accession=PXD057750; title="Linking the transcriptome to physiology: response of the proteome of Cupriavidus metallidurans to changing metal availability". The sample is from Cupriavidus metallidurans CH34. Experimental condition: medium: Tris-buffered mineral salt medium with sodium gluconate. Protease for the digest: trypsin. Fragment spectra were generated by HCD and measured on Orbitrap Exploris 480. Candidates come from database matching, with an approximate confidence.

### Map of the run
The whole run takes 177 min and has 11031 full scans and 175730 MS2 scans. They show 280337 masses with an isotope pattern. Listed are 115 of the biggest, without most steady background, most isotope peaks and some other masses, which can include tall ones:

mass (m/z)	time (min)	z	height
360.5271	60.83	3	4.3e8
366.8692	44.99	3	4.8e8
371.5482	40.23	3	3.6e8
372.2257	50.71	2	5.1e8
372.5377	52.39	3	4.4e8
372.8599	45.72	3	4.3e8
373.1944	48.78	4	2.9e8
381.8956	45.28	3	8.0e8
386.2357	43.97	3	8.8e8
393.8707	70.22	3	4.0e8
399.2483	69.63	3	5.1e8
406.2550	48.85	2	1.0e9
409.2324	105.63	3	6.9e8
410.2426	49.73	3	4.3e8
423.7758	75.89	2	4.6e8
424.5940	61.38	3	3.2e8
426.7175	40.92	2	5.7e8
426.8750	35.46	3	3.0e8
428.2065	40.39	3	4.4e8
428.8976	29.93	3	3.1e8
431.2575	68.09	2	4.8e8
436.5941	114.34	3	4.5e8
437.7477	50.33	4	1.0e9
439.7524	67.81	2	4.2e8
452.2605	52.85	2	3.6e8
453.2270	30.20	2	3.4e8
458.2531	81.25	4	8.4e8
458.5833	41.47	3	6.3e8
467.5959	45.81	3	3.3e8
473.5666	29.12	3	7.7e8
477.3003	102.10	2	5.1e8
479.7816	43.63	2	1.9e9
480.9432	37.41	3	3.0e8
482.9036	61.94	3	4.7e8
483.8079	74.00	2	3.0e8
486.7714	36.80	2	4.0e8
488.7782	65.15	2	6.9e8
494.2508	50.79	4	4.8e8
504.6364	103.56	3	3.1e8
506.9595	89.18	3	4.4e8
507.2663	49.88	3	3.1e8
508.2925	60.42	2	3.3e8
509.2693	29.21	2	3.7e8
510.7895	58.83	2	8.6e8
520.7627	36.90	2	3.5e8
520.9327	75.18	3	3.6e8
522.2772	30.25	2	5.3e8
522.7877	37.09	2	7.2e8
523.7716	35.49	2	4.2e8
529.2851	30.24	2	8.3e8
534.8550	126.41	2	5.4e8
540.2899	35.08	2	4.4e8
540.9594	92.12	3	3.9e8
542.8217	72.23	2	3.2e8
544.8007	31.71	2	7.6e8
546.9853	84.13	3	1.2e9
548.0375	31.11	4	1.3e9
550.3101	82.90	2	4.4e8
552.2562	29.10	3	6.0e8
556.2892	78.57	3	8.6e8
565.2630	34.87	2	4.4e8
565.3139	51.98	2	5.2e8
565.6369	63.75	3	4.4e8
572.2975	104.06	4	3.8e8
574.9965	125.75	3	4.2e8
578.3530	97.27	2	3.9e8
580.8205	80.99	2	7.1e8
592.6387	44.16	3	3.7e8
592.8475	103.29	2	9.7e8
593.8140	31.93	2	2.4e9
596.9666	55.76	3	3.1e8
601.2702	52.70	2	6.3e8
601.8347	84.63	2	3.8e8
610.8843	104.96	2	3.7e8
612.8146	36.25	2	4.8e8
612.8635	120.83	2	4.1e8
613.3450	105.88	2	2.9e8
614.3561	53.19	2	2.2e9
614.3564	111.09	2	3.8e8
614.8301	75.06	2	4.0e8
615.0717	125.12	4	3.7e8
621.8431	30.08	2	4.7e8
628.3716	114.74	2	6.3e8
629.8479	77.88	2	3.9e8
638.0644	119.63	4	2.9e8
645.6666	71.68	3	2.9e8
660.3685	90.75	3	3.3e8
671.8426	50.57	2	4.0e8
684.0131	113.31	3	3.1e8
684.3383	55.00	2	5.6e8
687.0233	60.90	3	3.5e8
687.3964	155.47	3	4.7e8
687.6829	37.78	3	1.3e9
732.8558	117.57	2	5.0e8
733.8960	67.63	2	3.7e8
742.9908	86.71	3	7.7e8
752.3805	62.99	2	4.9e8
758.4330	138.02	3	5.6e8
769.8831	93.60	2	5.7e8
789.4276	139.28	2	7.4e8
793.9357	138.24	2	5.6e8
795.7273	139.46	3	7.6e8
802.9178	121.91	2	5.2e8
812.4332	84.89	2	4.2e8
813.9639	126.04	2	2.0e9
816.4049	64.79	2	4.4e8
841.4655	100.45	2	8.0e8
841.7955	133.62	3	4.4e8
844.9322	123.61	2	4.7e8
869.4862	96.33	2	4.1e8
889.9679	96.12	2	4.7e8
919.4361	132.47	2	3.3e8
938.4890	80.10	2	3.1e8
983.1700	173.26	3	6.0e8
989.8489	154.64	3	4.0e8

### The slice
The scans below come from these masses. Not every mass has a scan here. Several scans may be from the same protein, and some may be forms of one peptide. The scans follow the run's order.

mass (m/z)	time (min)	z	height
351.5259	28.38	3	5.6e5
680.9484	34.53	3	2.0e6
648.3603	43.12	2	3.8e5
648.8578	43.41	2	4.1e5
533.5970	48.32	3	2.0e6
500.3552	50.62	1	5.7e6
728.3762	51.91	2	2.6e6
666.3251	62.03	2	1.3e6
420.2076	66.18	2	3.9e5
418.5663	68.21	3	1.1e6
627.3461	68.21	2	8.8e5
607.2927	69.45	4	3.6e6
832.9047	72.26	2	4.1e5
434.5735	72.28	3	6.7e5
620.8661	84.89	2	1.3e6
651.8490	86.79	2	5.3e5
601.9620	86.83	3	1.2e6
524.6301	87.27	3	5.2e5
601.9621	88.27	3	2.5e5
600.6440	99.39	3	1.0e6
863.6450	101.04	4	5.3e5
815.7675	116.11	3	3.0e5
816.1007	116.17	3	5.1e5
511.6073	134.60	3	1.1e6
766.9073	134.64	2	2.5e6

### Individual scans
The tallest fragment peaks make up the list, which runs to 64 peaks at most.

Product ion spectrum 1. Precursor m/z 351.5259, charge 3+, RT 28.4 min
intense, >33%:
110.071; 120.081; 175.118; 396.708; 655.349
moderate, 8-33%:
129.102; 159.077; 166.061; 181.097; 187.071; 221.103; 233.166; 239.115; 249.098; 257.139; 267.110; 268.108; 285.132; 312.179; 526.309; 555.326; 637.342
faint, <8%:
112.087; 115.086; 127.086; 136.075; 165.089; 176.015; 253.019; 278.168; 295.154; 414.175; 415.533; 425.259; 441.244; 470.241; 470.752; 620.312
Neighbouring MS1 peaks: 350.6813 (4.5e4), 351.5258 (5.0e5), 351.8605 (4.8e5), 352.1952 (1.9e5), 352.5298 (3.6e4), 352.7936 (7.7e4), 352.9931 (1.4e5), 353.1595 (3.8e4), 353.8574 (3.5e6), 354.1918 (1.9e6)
Assignment: LFHETLHR
Confidence: confident
Peaks accounted for:
y1	175.118
y2	312.179
y3	425.259
y4	526.309
y5	655.349
y6++	396.708
y7++	470.241
y5-H2O	637.342
a2	233.166
internal FH-CO	257.139
internal FH	285.132
internal FHE	414.175
H immonium	110.071
R-NH3 immonium	112.087
F immonium	120.081

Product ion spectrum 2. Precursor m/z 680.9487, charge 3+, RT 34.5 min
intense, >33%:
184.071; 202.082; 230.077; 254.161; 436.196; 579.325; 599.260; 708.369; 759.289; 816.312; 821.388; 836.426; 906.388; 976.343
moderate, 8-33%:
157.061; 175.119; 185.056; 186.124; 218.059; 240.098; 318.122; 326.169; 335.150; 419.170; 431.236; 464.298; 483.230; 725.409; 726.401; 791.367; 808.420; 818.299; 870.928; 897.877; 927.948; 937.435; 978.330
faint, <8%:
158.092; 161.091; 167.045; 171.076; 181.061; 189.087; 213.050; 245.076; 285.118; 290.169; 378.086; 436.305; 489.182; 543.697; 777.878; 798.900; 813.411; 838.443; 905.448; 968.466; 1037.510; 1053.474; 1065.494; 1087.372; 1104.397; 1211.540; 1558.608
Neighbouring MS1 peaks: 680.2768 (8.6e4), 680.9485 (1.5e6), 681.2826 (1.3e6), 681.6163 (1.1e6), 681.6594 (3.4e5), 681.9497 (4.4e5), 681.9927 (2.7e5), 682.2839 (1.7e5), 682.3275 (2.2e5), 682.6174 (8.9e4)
Assignment: NDPRPLDEQC(cam)GC(cam)YTC(cam)R
Confidence: confident
Peaks accounted for:
y1	175.119
y2	335.150
y3	436.196
y4	599.260
y5	759.289
y6	816.312
y7	976.343
y8	1104.397
y12	1558.608
y14++	906.388
b2	230.077
b4	483.230
b8	937.435
b9	1065.494
y1-NH3	158.092
y2-NH3	318.122
y3-NH3	419.170
y8-NH3	1087.372
y8-H2O++	543.697
y14-NH3++	897.877
b2-NH3	213.050
b7-NH3	791.367
a2	202.082
internal C(cam)G	218.059
internal DE	245.076
internal PR	254.161
internal PLD	326.169
internal PRPL	464.298
internal PRPLD	579.325
internal PRPLDE	708.369

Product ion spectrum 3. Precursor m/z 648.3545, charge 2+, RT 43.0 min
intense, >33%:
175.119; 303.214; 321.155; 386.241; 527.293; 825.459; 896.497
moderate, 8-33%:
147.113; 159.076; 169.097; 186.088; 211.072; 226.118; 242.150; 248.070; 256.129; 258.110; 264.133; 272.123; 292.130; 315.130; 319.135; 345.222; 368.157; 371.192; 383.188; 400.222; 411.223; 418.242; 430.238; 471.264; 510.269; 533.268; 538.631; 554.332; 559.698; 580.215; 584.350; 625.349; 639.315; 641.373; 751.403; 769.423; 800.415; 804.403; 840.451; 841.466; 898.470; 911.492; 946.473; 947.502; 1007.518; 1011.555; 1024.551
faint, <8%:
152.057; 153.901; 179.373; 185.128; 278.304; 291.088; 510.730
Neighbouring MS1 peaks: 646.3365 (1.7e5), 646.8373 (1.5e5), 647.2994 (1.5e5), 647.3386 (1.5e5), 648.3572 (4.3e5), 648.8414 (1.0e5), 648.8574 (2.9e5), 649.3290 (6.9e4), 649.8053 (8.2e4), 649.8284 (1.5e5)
Assignment: SAIQAGQLPPGTR
Confidence: probable
Peaks accounted for:
y1	175.119
y4	430.238
y5	527.293
y8	825.459
y9	896.497
y10	1024.551
b2	159.076
b4	400.222
b5	471.264
b8	769.423
y10-NH3	1007.518
b4-NH3	383.188
b6-H2O	510.269
b7-NH3	639.315
b8-H2O	751.403
internal PGT	256.129

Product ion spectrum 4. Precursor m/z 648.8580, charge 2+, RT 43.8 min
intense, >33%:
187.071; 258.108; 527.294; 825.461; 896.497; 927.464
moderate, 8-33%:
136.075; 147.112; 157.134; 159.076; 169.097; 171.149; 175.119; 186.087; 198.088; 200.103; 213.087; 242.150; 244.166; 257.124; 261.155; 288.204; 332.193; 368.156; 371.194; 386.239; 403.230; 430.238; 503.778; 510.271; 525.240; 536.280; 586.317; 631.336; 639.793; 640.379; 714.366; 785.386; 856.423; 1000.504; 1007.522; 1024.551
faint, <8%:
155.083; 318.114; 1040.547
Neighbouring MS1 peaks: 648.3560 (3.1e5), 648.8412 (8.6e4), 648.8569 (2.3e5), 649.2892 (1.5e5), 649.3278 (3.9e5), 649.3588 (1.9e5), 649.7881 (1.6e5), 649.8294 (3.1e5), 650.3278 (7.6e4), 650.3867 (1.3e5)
Assignment: SAIQAGQLPPGTR at M+1
Confidence: confident
Peaks accounted for:
y1	175.119
y4	430.238
y5	527.294
y6	640.379
y8	825.461
y9	896.497
y10	1024.551
b2	159.076
y10-NH3	1007.522
y10-H2O++	503.778
b6-H2O	510.271
a3	244.166
internal QAG	257.124

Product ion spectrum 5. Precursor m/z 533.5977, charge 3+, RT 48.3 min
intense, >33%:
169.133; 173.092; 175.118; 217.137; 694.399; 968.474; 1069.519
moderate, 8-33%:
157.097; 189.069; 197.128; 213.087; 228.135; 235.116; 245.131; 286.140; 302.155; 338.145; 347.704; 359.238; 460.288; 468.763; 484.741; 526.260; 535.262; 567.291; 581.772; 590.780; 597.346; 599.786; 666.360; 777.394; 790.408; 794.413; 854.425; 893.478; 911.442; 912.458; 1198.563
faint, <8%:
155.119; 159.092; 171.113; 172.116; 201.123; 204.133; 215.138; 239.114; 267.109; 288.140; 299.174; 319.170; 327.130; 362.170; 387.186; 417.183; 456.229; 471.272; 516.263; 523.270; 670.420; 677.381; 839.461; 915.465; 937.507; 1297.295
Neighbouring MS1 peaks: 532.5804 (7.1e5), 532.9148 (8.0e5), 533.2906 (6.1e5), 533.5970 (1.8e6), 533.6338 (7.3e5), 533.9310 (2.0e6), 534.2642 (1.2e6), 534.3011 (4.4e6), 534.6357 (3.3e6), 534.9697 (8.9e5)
Assignment: IMGVETGGC(cam)PHTAIR
Confidence: confident
Peaks accounted for:
y1	175.118
y3	359.238
y4	460.288
y5	597.346
y5++	299.174
y6	694.399
y6++	347.704
y7	854.425
y8	911.442
y8++	456.229
y9	968.474
y9++	484.741
y10	1069.519
y10++	535.262
y11	1198.563
y11++	599.786
b2	245.131
b3	302.155
y6-NH3	677.381
y10-H2O++	526.260
y11-H2O++	590.780
a2	217.137
internal GV	157.097
internal TA	173.092
internal MG	189.069
internal HT	239.114
internal GVE	286.140
internal MGV	288.140
internal GVET	387.186

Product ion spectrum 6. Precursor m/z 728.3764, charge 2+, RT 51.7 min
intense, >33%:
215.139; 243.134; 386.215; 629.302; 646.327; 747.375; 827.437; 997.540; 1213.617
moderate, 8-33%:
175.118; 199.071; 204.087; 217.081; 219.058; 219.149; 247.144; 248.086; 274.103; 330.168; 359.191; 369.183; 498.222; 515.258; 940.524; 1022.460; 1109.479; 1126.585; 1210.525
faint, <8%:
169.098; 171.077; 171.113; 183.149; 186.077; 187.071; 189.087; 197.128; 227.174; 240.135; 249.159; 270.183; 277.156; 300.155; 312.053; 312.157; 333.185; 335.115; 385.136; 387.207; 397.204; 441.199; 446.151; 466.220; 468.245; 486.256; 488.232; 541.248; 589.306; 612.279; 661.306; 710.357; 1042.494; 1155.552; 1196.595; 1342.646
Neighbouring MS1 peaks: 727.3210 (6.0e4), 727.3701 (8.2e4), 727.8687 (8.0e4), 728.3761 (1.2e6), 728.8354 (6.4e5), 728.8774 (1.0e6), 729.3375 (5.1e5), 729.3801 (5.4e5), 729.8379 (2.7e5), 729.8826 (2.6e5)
Assignment: LESEGLVVNEPNR
Confidence: confident
Peaks accounted for:
y1	175.118
y3	386.215
y4	515.258
y8	940.524
y9	997.540
y10	1126.585
y11	1213.617
y12	1342.646
b2	243.134
b3	330.168
y3-NH3	369.183
y5-NH3	612.279
y6-H2O	710.357
y11-NH3	1196.595
b3-H2O	312.157
b4-H2O	441.199
b5-H2O	498.222
a2	215.139
internal GL	171.113
internal EG	187.071
internal ES-CO	189.087
internal ES-H2O	199.071
internal ES	217.081
internal GLV	270.183
internal SEG	274.103
internal EGL	300.155

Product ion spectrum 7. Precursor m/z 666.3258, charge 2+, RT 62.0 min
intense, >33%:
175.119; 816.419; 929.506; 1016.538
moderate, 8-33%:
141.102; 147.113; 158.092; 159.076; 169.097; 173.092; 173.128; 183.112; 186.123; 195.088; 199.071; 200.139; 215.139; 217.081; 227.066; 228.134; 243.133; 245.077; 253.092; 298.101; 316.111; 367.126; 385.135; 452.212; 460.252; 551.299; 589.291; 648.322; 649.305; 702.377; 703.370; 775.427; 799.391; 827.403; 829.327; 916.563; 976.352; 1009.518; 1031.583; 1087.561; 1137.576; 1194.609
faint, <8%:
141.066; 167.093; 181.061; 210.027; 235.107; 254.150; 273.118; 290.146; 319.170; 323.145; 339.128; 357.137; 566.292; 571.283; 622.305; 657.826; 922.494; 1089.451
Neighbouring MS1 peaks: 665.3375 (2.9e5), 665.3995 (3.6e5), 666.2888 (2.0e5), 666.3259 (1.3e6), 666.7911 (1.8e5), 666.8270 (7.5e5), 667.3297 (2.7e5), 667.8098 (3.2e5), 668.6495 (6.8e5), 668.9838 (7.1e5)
Assignment: EDASINLEAVDR
Confidence: confident
Peaks accounted for:
y1	175.119
y2	290.146
y4	460.252
y5	589.291
y6	702.377
y7	816.419
y8	929.506
y9	1016.538
y10	1087.561
b2	245.077
b3	316.111
y1-NH3	158.092
y2-NH3	273.118
y5-H2O	571.283
y7-NH3	799.391
b2-H2O	227.066
b3-H2O	298.101
b4-H2O	385.135
a2	217.081
internal AS-H2O	141.066
internal AS	159.076
internal IN-CO	200.139
internal LE-CO	215.139
internal IN	228.134
internal LE	243.133

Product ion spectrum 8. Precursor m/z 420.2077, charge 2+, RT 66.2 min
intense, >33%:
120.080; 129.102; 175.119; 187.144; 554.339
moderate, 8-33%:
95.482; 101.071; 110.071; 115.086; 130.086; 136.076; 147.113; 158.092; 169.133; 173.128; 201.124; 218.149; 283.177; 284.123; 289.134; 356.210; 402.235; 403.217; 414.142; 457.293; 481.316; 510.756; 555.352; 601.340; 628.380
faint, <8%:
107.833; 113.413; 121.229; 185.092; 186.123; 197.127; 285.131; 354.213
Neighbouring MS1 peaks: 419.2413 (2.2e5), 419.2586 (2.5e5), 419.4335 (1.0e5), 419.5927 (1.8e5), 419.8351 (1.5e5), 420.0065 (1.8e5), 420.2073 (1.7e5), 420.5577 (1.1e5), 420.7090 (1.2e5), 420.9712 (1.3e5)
Assignment: no reliable match

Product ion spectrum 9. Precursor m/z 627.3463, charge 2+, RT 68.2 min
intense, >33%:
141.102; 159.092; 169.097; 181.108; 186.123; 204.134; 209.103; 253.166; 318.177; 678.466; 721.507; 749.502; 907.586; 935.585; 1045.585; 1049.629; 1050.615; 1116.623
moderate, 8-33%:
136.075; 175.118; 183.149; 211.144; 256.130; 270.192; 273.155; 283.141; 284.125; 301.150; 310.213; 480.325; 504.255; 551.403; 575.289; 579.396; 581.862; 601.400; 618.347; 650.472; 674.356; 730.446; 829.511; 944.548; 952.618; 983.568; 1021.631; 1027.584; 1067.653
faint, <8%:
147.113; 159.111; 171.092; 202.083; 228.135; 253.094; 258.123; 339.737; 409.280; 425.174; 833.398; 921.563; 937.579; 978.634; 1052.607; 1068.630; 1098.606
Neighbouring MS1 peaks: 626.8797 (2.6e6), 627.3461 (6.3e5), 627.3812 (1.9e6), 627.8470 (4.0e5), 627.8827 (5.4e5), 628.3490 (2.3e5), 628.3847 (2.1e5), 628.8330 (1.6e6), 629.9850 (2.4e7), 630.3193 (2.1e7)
Assignment: HATDVEISLLR
Confidence: confident
Peaks accounted for:
y1	175.118
y5	601.400
y6	730.446
y7	829.511
y8	944.548
y9	1045.585
y10	1116.623
b2	209.103
b4	425.174
y2-H2O	270.192
y9-H2O	1027.584
y10-H2O	1098.606
a2	181.108
parent-H2O++	618.347

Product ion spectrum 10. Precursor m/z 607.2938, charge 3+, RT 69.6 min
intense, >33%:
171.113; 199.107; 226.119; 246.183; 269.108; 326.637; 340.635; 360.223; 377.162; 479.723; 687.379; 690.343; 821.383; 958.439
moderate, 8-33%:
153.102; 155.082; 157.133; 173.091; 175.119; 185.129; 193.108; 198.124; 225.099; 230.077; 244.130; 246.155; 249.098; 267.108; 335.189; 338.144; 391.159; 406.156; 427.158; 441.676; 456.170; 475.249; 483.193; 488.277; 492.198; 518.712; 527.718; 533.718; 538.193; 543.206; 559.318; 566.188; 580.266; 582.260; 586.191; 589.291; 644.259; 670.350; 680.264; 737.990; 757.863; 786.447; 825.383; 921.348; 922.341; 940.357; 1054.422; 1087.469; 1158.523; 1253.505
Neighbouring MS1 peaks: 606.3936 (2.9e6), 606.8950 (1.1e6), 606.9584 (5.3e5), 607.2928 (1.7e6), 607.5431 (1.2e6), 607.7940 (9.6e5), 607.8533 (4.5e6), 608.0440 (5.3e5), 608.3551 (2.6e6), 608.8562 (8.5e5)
Assignment: GSYEEHM(ox)ALVQALEAR
Confidence: probable
Peaks accounted for:
y1	175.119
y2	246.155
y4	488.277
y5	559.318
y6	687.379
y7	786.447
b8	921.348
y6-NH3	670.350
y6-H2O++	335.189

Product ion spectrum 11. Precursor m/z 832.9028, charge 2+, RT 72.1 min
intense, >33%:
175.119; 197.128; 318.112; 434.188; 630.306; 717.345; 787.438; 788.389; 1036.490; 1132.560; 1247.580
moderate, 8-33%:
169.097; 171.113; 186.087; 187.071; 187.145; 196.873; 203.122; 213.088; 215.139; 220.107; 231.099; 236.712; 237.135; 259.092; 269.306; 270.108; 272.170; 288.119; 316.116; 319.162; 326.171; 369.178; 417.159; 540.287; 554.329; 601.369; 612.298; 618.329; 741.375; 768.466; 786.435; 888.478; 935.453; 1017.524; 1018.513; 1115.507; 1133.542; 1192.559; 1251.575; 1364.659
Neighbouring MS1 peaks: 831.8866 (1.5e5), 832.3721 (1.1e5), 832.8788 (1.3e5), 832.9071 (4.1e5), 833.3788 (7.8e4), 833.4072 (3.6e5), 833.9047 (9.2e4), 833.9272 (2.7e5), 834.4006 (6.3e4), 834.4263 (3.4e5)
Assignment: ITEEGVTFASPVN(deam)GDK
Confidence: confident
Peaks accounted for:
y3	319.162
y4	434.188
y6	630.306
y7	717.345
y8	788.389
y9	935.453
y10	1036.490
b2	215.139
b11	1132.560
y4-NH3	417.159
y6-H2O	612.298
b2-H2O	197.128
b3-H2O	326.171
a2	187.145
internal EEG	316.116
internal PVN(deam)G	369.178

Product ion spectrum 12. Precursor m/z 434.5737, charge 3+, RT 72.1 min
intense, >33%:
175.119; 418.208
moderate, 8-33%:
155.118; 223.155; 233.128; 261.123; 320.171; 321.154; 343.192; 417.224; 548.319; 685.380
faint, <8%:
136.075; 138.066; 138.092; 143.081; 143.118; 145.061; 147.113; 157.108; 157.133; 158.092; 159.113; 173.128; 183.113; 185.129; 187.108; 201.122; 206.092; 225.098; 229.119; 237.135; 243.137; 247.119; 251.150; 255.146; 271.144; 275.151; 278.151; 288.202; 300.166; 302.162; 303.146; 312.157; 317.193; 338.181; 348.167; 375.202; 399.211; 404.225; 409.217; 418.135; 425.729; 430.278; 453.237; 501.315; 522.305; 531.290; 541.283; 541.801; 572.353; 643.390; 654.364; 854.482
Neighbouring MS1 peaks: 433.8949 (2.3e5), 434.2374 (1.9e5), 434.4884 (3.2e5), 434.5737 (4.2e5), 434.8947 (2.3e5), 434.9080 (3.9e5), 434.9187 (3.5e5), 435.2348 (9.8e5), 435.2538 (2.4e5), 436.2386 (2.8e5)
Assignment: EVLESTAAALAAR
Confidence: confident
Peaks accounted for:
y1	175.119
y3	317.193
y4	430.278
y5	501.315
y6	572.353
y7	643.390
b2	229.119
y1-H2O	157.108
y1-NH3	158.092
y3-NH3	300.166
b4-H2O	453.237
a2	201.122
Probable second peptide in the scan: GSVSHLAVESLLHQTR [z=4] - b2 145.061, y3 404.225, y4 541.283, y5 654.364, y7 854.482

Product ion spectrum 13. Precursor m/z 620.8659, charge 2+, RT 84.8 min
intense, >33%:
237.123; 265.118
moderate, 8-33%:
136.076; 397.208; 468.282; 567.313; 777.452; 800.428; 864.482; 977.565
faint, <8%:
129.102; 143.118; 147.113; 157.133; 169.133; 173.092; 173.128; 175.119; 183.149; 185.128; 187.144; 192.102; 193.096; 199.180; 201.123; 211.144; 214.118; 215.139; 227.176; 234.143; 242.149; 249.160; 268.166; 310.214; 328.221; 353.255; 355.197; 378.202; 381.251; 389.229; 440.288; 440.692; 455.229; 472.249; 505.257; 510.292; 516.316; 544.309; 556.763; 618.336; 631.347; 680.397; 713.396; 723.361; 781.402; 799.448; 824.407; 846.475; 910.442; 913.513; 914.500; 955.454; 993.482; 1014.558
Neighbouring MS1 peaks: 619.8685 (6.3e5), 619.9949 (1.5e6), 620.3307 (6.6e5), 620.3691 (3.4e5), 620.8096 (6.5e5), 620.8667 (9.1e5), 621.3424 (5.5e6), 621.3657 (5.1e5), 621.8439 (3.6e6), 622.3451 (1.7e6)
Assignment: LLTISGALPAER
Confidence: probable
Peaks accounted for:
y1	175.119
y4	472.249
y7	713.396
y8	800.428
y9	913.513
y10	1014.558
b2	227.176
b3	328.221
y4-NH3	455.229
b3-H2O	310.214
a2	199.180

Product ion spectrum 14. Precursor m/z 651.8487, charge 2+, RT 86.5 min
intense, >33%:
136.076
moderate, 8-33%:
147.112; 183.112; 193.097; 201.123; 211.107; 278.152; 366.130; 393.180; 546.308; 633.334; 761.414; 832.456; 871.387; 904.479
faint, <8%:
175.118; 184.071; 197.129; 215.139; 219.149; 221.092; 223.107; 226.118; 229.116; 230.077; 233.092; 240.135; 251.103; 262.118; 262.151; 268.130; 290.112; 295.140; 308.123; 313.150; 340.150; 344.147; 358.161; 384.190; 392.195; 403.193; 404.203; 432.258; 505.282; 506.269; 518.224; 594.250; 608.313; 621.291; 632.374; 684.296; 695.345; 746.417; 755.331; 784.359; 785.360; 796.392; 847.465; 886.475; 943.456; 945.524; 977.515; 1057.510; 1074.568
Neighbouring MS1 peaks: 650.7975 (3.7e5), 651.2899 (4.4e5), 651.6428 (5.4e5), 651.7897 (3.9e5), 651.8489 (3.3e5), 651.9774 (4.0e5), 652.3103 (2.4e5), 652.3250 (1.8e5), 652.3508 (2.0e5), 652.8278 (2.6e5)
Assignment: EVELAESLGLSR
Confidence: confident
Peaks accounted for:
y1	175.118
y2	262.151
y4	432.258
y6	632.374
y7	761.414
y8	832.456
y9	945.524
y10	1074.568
b2	229.116
b3	358.161
b2-H2O	211.107
b3-H2O	340.150
a2	201.123
Probable second peptide in the scan: VFNFTSAGSFAR [z=2] - y6 608.313, y7 695.345, y8 796.392, y9 943.456, y10 1057.510

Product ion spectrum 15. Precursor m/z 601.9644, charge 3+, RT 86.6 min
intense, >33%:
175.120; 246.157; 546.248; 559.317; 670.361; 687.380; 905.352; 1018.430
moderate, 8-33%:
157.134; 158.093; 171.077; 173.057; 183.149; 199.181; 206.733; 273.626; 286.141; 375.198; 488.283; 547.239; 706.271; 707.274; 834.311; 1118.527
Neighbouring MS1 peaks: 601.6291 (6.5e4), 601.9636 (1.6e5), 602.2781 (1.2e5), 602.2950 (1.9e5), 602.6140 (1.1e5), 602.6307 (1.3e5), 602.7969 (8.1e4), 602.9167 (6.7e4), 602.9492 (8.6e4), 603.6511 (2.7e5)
Against scan 10, this peptide measures about 15.99 Da lighter. Recurring here: that scan's y1, y2, y4, y5 and y6. Moved by the same mass: scan 10's b8 to 905.352.
Assignment: GSYEEHMALVQALEAR
Confidence: probable
Peaks accounted for:
y1	175.120
y2	246.157
y3	375.198
y4	488.283
y5	559.317
y6	687.380
b7	834.311
b8	905.352
b9	1018.430
y1-NH3	158.093
y6-NH3	670.361

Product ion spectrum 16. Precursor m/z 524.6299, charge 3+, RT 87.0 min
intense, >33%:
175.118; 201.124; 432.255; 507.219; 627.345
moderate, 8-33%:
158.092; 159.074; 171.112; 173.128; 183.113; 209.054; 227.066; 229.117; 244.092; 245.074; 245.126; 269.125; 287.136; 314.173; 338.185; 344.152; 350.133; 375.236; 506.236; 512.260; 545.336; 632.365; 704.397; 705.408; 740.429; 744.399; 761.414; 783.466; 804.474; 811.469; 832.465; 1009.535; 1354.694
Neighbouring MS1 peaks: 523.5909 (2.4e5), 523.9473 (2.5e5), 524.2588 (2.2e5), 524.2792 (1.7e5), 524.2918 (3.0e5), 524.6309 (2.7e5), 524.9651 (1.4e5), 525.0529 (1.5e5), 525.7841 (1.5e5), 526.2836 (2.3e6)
Against scan 14, this peptide measures about 269.19 Da heavier. Shared peaks include scan 14's y1, y4, y6, y7 and y8. Moved by the same mass: scan 14's b3 to 627.345 (b5 here).
Assignment: LREVELAESLGLSR
Confidence: confident
Peaks accounted for:
y1	175.118
y3	375.236
y4	432.255
y5	545.336
y6	632.365
y7	761.414
y8	832.465
b5	627.345
b5++	314.173
b6	740.429
b7	811.469
y1-NH3	158.092
y2-NH3	245.126
y7-NH3	744.399
b9-H2O	1009.535
a7	783.466
internal LG	171.112
internal SL-CO	173.128
internal SL-H2O	183.113
internal SL	201.124
internal EV	229.117

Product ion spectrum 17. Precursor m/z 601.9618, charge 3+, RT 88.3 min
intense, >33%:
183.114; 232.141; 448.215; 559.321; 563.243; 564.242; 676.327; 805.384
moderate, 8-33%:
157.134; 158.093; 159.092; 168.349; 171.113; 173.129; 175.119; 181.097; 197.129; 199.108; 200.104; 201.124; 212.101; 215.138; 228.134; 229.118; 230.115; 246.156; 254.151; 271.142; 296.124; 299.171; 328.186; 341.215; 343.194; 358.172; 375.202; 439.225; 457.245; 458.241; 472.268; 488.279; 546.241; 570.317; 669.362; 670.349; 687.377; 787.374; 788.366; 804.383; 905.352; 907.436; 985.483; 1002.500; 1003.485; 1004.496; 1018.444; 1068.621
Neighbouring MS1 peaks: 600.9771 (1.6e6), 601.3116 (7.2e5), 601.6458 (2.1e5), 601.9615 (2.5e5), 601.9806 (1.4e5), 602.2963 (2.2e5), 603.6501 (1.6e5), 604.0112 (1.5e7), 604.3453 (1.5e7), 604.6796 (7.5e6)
The same precursor as scan 15, but 2 min later. Recurring here: that scan's b8, b9, y1, y2, y3, y4, y5 and y6.
Assignment: GSYEEHMALVQALEAR
Confidence: confident
Peaks accounted for:
y1	175.119
y2	246.156
y3	375.202
y4	488.279
y5	559.321
y6	687.377
b8	905.352
b9	1018.444
y1-NH3	158.093
y3-NH3	358.172
y6-H2O	669.362
y6-NH3	670.349
Probable second peptide in the scan: LSAAQVIDPTQLDTDGR [z=3] - b2 201.124, y2 232.141, y4 448.215, y5 563.243, y6 676.327, y7 804.383

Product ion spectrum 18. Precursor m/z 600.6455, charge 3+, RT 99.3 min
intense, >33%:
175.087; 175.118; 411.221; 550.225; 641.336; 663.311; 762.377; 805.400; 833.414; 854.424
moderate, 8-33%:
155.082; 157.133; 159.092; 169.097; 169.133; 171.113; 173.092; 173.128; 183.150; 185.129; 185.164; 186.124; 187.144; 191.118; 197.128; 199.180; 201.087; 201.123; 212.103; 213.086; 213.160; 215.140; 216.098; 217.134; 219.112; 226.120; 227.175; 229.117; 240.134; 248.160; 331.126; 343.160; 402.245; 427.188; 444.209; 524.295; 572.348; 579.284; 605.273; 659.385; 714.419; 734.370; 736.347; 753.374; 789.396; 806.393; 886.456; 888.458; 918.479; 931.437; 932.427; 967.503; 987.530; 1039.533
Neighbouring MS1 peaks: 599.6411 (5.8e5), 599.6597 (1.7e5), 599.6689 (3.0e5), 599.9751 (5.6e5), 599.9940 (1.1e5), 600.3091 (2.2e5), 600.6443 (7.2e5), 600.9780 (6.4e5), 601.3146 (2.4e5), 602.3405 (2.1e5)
Assignment: DRYDLVAITNDIYTK
Confidence: confident
Peaks accounted for:
y2	248.160
y3	411.221
y6	753.374
y7	854.424
y8	967.503
b4	550.225
b5	663.311
b6	762.377
b7	833.414
y6-NH3	736.347
internal TND	331.126
internal NDI	343.160
internal ITND	444.209

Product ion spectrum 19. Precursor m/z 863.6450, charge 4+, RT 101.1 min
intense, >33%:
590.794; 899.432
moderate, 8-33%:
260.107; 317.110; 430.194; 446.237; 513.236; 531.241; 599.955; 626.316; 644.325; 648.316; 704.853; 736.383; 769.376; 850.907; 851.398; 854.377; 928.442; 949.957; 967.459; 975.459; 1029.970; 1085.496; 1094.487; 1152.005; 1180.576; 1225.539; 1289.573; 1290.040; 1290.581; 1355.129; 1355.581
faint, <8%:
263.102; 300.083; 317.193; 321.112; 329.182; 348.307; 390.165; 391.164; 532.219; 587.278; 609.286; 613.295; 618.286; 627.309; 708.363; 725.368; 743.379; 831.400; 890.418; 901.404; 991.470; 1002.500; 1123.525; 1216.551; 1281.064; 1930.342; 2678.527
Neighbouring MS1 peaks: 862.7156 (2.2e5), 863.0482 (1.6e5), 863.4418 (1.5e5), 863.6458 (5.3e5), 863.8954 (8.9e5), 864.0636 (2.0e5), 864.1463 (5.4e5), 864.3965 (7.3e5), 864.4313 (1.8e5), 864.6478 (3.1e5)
Assignment: TLNSDIVMQFDEC(cam)TPYEIDGRPATHDEAAR
Confidence: confident
Peaks accounted for:
y3	317.193
y4	446.237
y9	967.459
y11	1180.576
y11++	590.794
y12++	648.316
y13++	704.853
y14++	769.376
y15++	850.907
y16++	899.432
y16+++	599.955
y17++	949.957
y18++	1029.970
y19++	1094.487
y20++	1152.005
y21++	1225.539
y22++	1289.573
b3	329.182
b5	531.241
b6	644.325
b9	1002.500
y16-H2O++	890.418
y19-H2O++	1085.496
y21-H2O++	1216.551
y22-NH3++	1281.064
b5-H2O	513.236
b6-H2O	626.316
b6-NH3	627.309
internal MQ	260.107
internal FD	263.102
internal NSD	317.110
internal PYE	390.165
internal QFD	391.164
internal LNSD	430.194

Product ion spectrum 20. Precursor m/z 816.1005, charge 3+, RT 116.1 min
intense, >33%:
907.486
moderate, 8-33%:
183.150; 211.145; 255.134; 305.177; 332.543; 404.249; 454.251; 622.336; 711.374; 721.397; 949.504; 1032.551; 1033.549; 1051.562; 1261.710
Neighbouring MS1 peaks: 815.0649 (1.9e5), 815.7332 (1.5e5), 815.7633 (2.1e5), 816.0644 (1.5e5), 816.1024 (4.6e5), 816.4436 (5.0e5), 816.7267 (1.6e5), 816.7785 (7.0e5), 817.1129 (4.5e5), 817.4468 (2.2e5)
Assignment: VTLNHGVVETPIFMPVGTYGSVK at M+1
Confidence: possible
Peaks accounted for:
y7	711.374
y9	907.486
y9++	454.251
b6	622.336
b7	721.397
b9	949.504
b10-H2O	1032.551
b10-NH3	1033.549
internal PI-CO	183.150
internal PI	211.145

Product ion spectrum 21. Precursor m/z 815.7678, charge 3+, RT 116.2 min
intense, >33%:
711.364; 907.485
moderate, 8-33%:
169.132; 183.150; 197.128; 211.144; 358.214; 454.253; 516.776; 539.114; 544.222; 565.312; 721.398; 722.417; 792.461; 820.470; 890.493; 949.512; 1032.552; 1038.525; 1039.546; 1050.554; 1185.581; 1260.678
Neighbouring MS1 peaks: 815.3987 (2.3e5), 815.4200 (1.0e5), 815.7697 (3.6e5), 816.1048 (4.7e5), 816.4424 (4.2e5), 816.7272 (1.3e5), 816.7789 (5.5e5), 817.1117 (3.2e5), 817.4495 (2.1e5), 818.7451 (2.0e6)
Assignment: VTLNHGVVETPIFMPVGTYGSVK
Confidence: probable
Peaks accounted for:
y7	711.364
y9	907.485
y9++	454.253
y10	1038.525
y11	1185.581
b5	565.312
b7	721.398
b8	820.470
b9	949.512
b10	1050.554
b12	1260.678
b10-H2O	1032.552
b10-H2O++	516.776
internal PV-CO	169.132
internal PI-CO	183.150
internal PV	197.128
internal PI	211.144
internal PIF	358.214

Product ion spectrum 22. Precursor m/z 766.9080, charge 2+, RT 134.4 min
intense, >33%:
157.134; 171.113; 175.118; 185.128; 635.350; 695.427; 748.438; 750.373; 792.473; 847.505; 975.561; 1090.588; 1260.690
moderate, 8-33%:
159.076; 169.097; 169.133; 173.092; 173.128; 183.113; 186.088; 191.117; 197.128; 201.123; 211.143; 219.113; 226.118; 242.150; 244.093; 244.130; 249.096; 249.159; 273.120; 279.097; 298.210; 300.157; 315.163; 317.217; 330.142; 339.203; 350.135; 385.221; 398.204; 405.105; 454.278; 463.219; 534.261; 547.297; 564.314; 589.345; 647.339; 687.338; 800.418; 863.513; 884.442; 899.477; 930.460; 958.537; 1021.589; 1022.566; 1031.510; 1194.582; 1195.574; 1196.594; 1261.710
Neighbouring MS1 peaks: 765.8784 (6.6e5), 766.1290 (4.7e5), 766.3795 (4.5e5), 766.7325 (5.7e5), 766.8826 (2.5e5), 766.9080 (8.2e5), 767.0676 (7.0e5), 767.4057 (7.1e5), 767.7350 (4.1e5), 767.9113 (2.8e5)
Assignment: SGQGLDQVIAFIER
Confidence: confident
Peaks accounted for:
y1	175.118
y4	564.314
y5	635.350
y6	748.438
y7	847.505
y8	975.561
y9	1090.588
y11	1260.690
b3	273.120
b4	330.142
y8-NH3	958.537

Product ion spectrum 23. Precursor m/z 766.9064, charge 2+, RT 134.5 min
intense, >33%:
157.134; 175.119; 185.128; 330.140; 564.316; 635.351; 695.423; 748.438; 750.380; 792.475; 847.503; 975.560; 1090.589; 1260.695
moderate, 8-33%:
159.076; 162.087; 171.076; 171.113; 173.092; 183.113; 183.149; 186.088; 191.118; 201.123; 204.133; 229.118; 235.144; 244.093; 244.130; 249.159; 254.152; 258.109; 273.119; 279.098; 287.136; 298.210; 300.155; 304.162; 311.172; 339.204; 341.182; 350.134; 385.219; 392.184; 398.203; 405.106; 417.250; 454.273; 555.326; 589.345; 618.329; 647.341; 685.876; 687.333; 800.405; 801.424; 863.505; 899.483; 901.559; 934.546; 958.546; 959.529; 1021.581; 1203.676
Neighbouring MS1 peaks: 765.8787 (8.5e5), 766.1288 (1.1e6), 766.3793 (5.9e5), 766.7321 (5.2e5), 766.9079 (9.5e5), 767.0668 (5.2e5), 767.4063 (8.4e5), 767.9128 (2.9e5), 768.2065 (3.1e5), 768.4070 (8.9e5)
Same precursor as scan 22 and at about the same time. The peaks in common include that scan's y1, y4, y5, y6, y7, y8, y9 and y11.
Assignment: SGQGLDQVIAFIER
Confidence: confident
Peaks accounted for:
y1	175.119
y2	304.162
y3	417.250
y4	564.316
y5	635.351
y6	748.438
y7	847.503
y8	975.560
y9	1090.589
y10	1203.676
y11	1260.695
b3	273.119
b4	330.140
y2-NH3	287.136
y5-NH3	618.329
y12-H2O++	685.876
internal IA-CO	157.134
internal GL	171.113
internal IA	185.128
internal GQ	186.088
internal LD-CO	201.123
internal LD	229.118
internal DQ	244.093

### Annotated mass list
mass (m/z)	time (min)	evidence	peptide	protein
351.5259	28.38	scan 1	LFHETLHR	Transcriptional regulator, GntR family (Q1LF58)
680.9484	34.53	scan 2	NDPRPLDEQC(cam)GC(cam)YTC(cam)R	tgt
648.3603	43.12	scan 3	SAIQAGQLPPGTR	Transcriptional regulator, GntR family (Q1LF58)
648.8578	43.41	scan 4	SAIQAGQLPPGTR at M+1	Transcriptional regulator, GntR family (Q1LF58)
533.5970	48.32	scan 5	IMGVETGGC(cam)PHTAIR	ureG
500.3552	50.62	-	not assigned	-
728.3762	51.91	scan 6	LESEGLVVNEPNR	Transcriptional regulator, GntR family (Q1LF58)
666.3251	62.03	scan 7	EDASINLEAVDR	ureG
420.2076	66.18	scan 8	not assigned	-
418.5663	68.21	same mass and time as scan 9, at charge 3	HATDVEISLLR	Transcriptional regulator, GntR family (Q1LF58)
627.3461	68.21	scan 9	HATDVEISLLR	Transcriptional regulator, GntR family (Q1LF58)
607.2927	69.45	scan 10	GSYEEHM(ox)ALVQALEAR	Transcriptional regulator, GntR family (Q1LF58)
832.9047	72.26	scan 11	ITEEGVTFASPVN(deam)GDK	tgt
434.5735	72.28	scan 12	EVLESTAAALAAR	Transcriptional regulator, GntR family (Q1LF58)
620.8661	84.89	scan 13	LLTISGALPAER	ureG
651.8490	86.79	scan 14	EVELAESLGLSR	Transcriptional regulator, GntR family (Q1LF58)
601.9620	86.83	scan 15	GSYEEHMALVQALEAR	Transcriptional regulator, GntR family (Q1LF58)
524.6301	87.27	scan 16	LREVELAESLGLSR	Transcriptional regulator, GntR family (Q1LF58)
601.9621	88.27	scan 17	GSYEEHMALVQALEAR	Transcriptional regulator, GntR family (Q1LF58)
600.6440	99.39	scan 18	DRYDLVAITNDIYTK	ureG
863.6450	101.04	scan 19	TLNSDIVMQFDEC(cam)TPYEIDGRPATHDEAAR	tgt
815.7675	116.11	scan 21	VTLNHGVVETPIFMPVGTYGSVK	tgt
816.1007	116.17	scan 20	VTLNHGVVETPIFMPVGTYGSVK at M+1 (uncertain)	tgt, if the peptide is right
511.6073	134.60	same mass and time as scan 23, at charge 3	SGQGLDQVIAFIER	ureG
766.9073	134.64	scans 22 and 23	SGQGLDQVIAFIER	ureG

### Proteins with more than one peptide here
- Scans 1, 3, 4, 6, 9, 10, 12, 14, 15, 16 and 17: 8 peptides of Transcriptional regulator, GntR family (Rmet_4353, Q1LF58). These scans cover residues 90-116, 126-138, 158-181, 203-210 and 244-259 of its 290 residues.
- Scans 2, 11, 19 and 21: 4 peptides of Queuine tRNA-ribosyltransferase (tgt, Q1LJ59). These scans cover residues 18-40, 105-120, 134-163 and 299-314 of its 376 residues. Scan 20 may belong here too.
- Scans 5, 7, 13, 18, 22 and 23: 5 peptides of Urease accessory protein UreG (ureG, Q1LPS6). These scans cover residues 35-49, 54-92 and 188-201 of its 207 residues.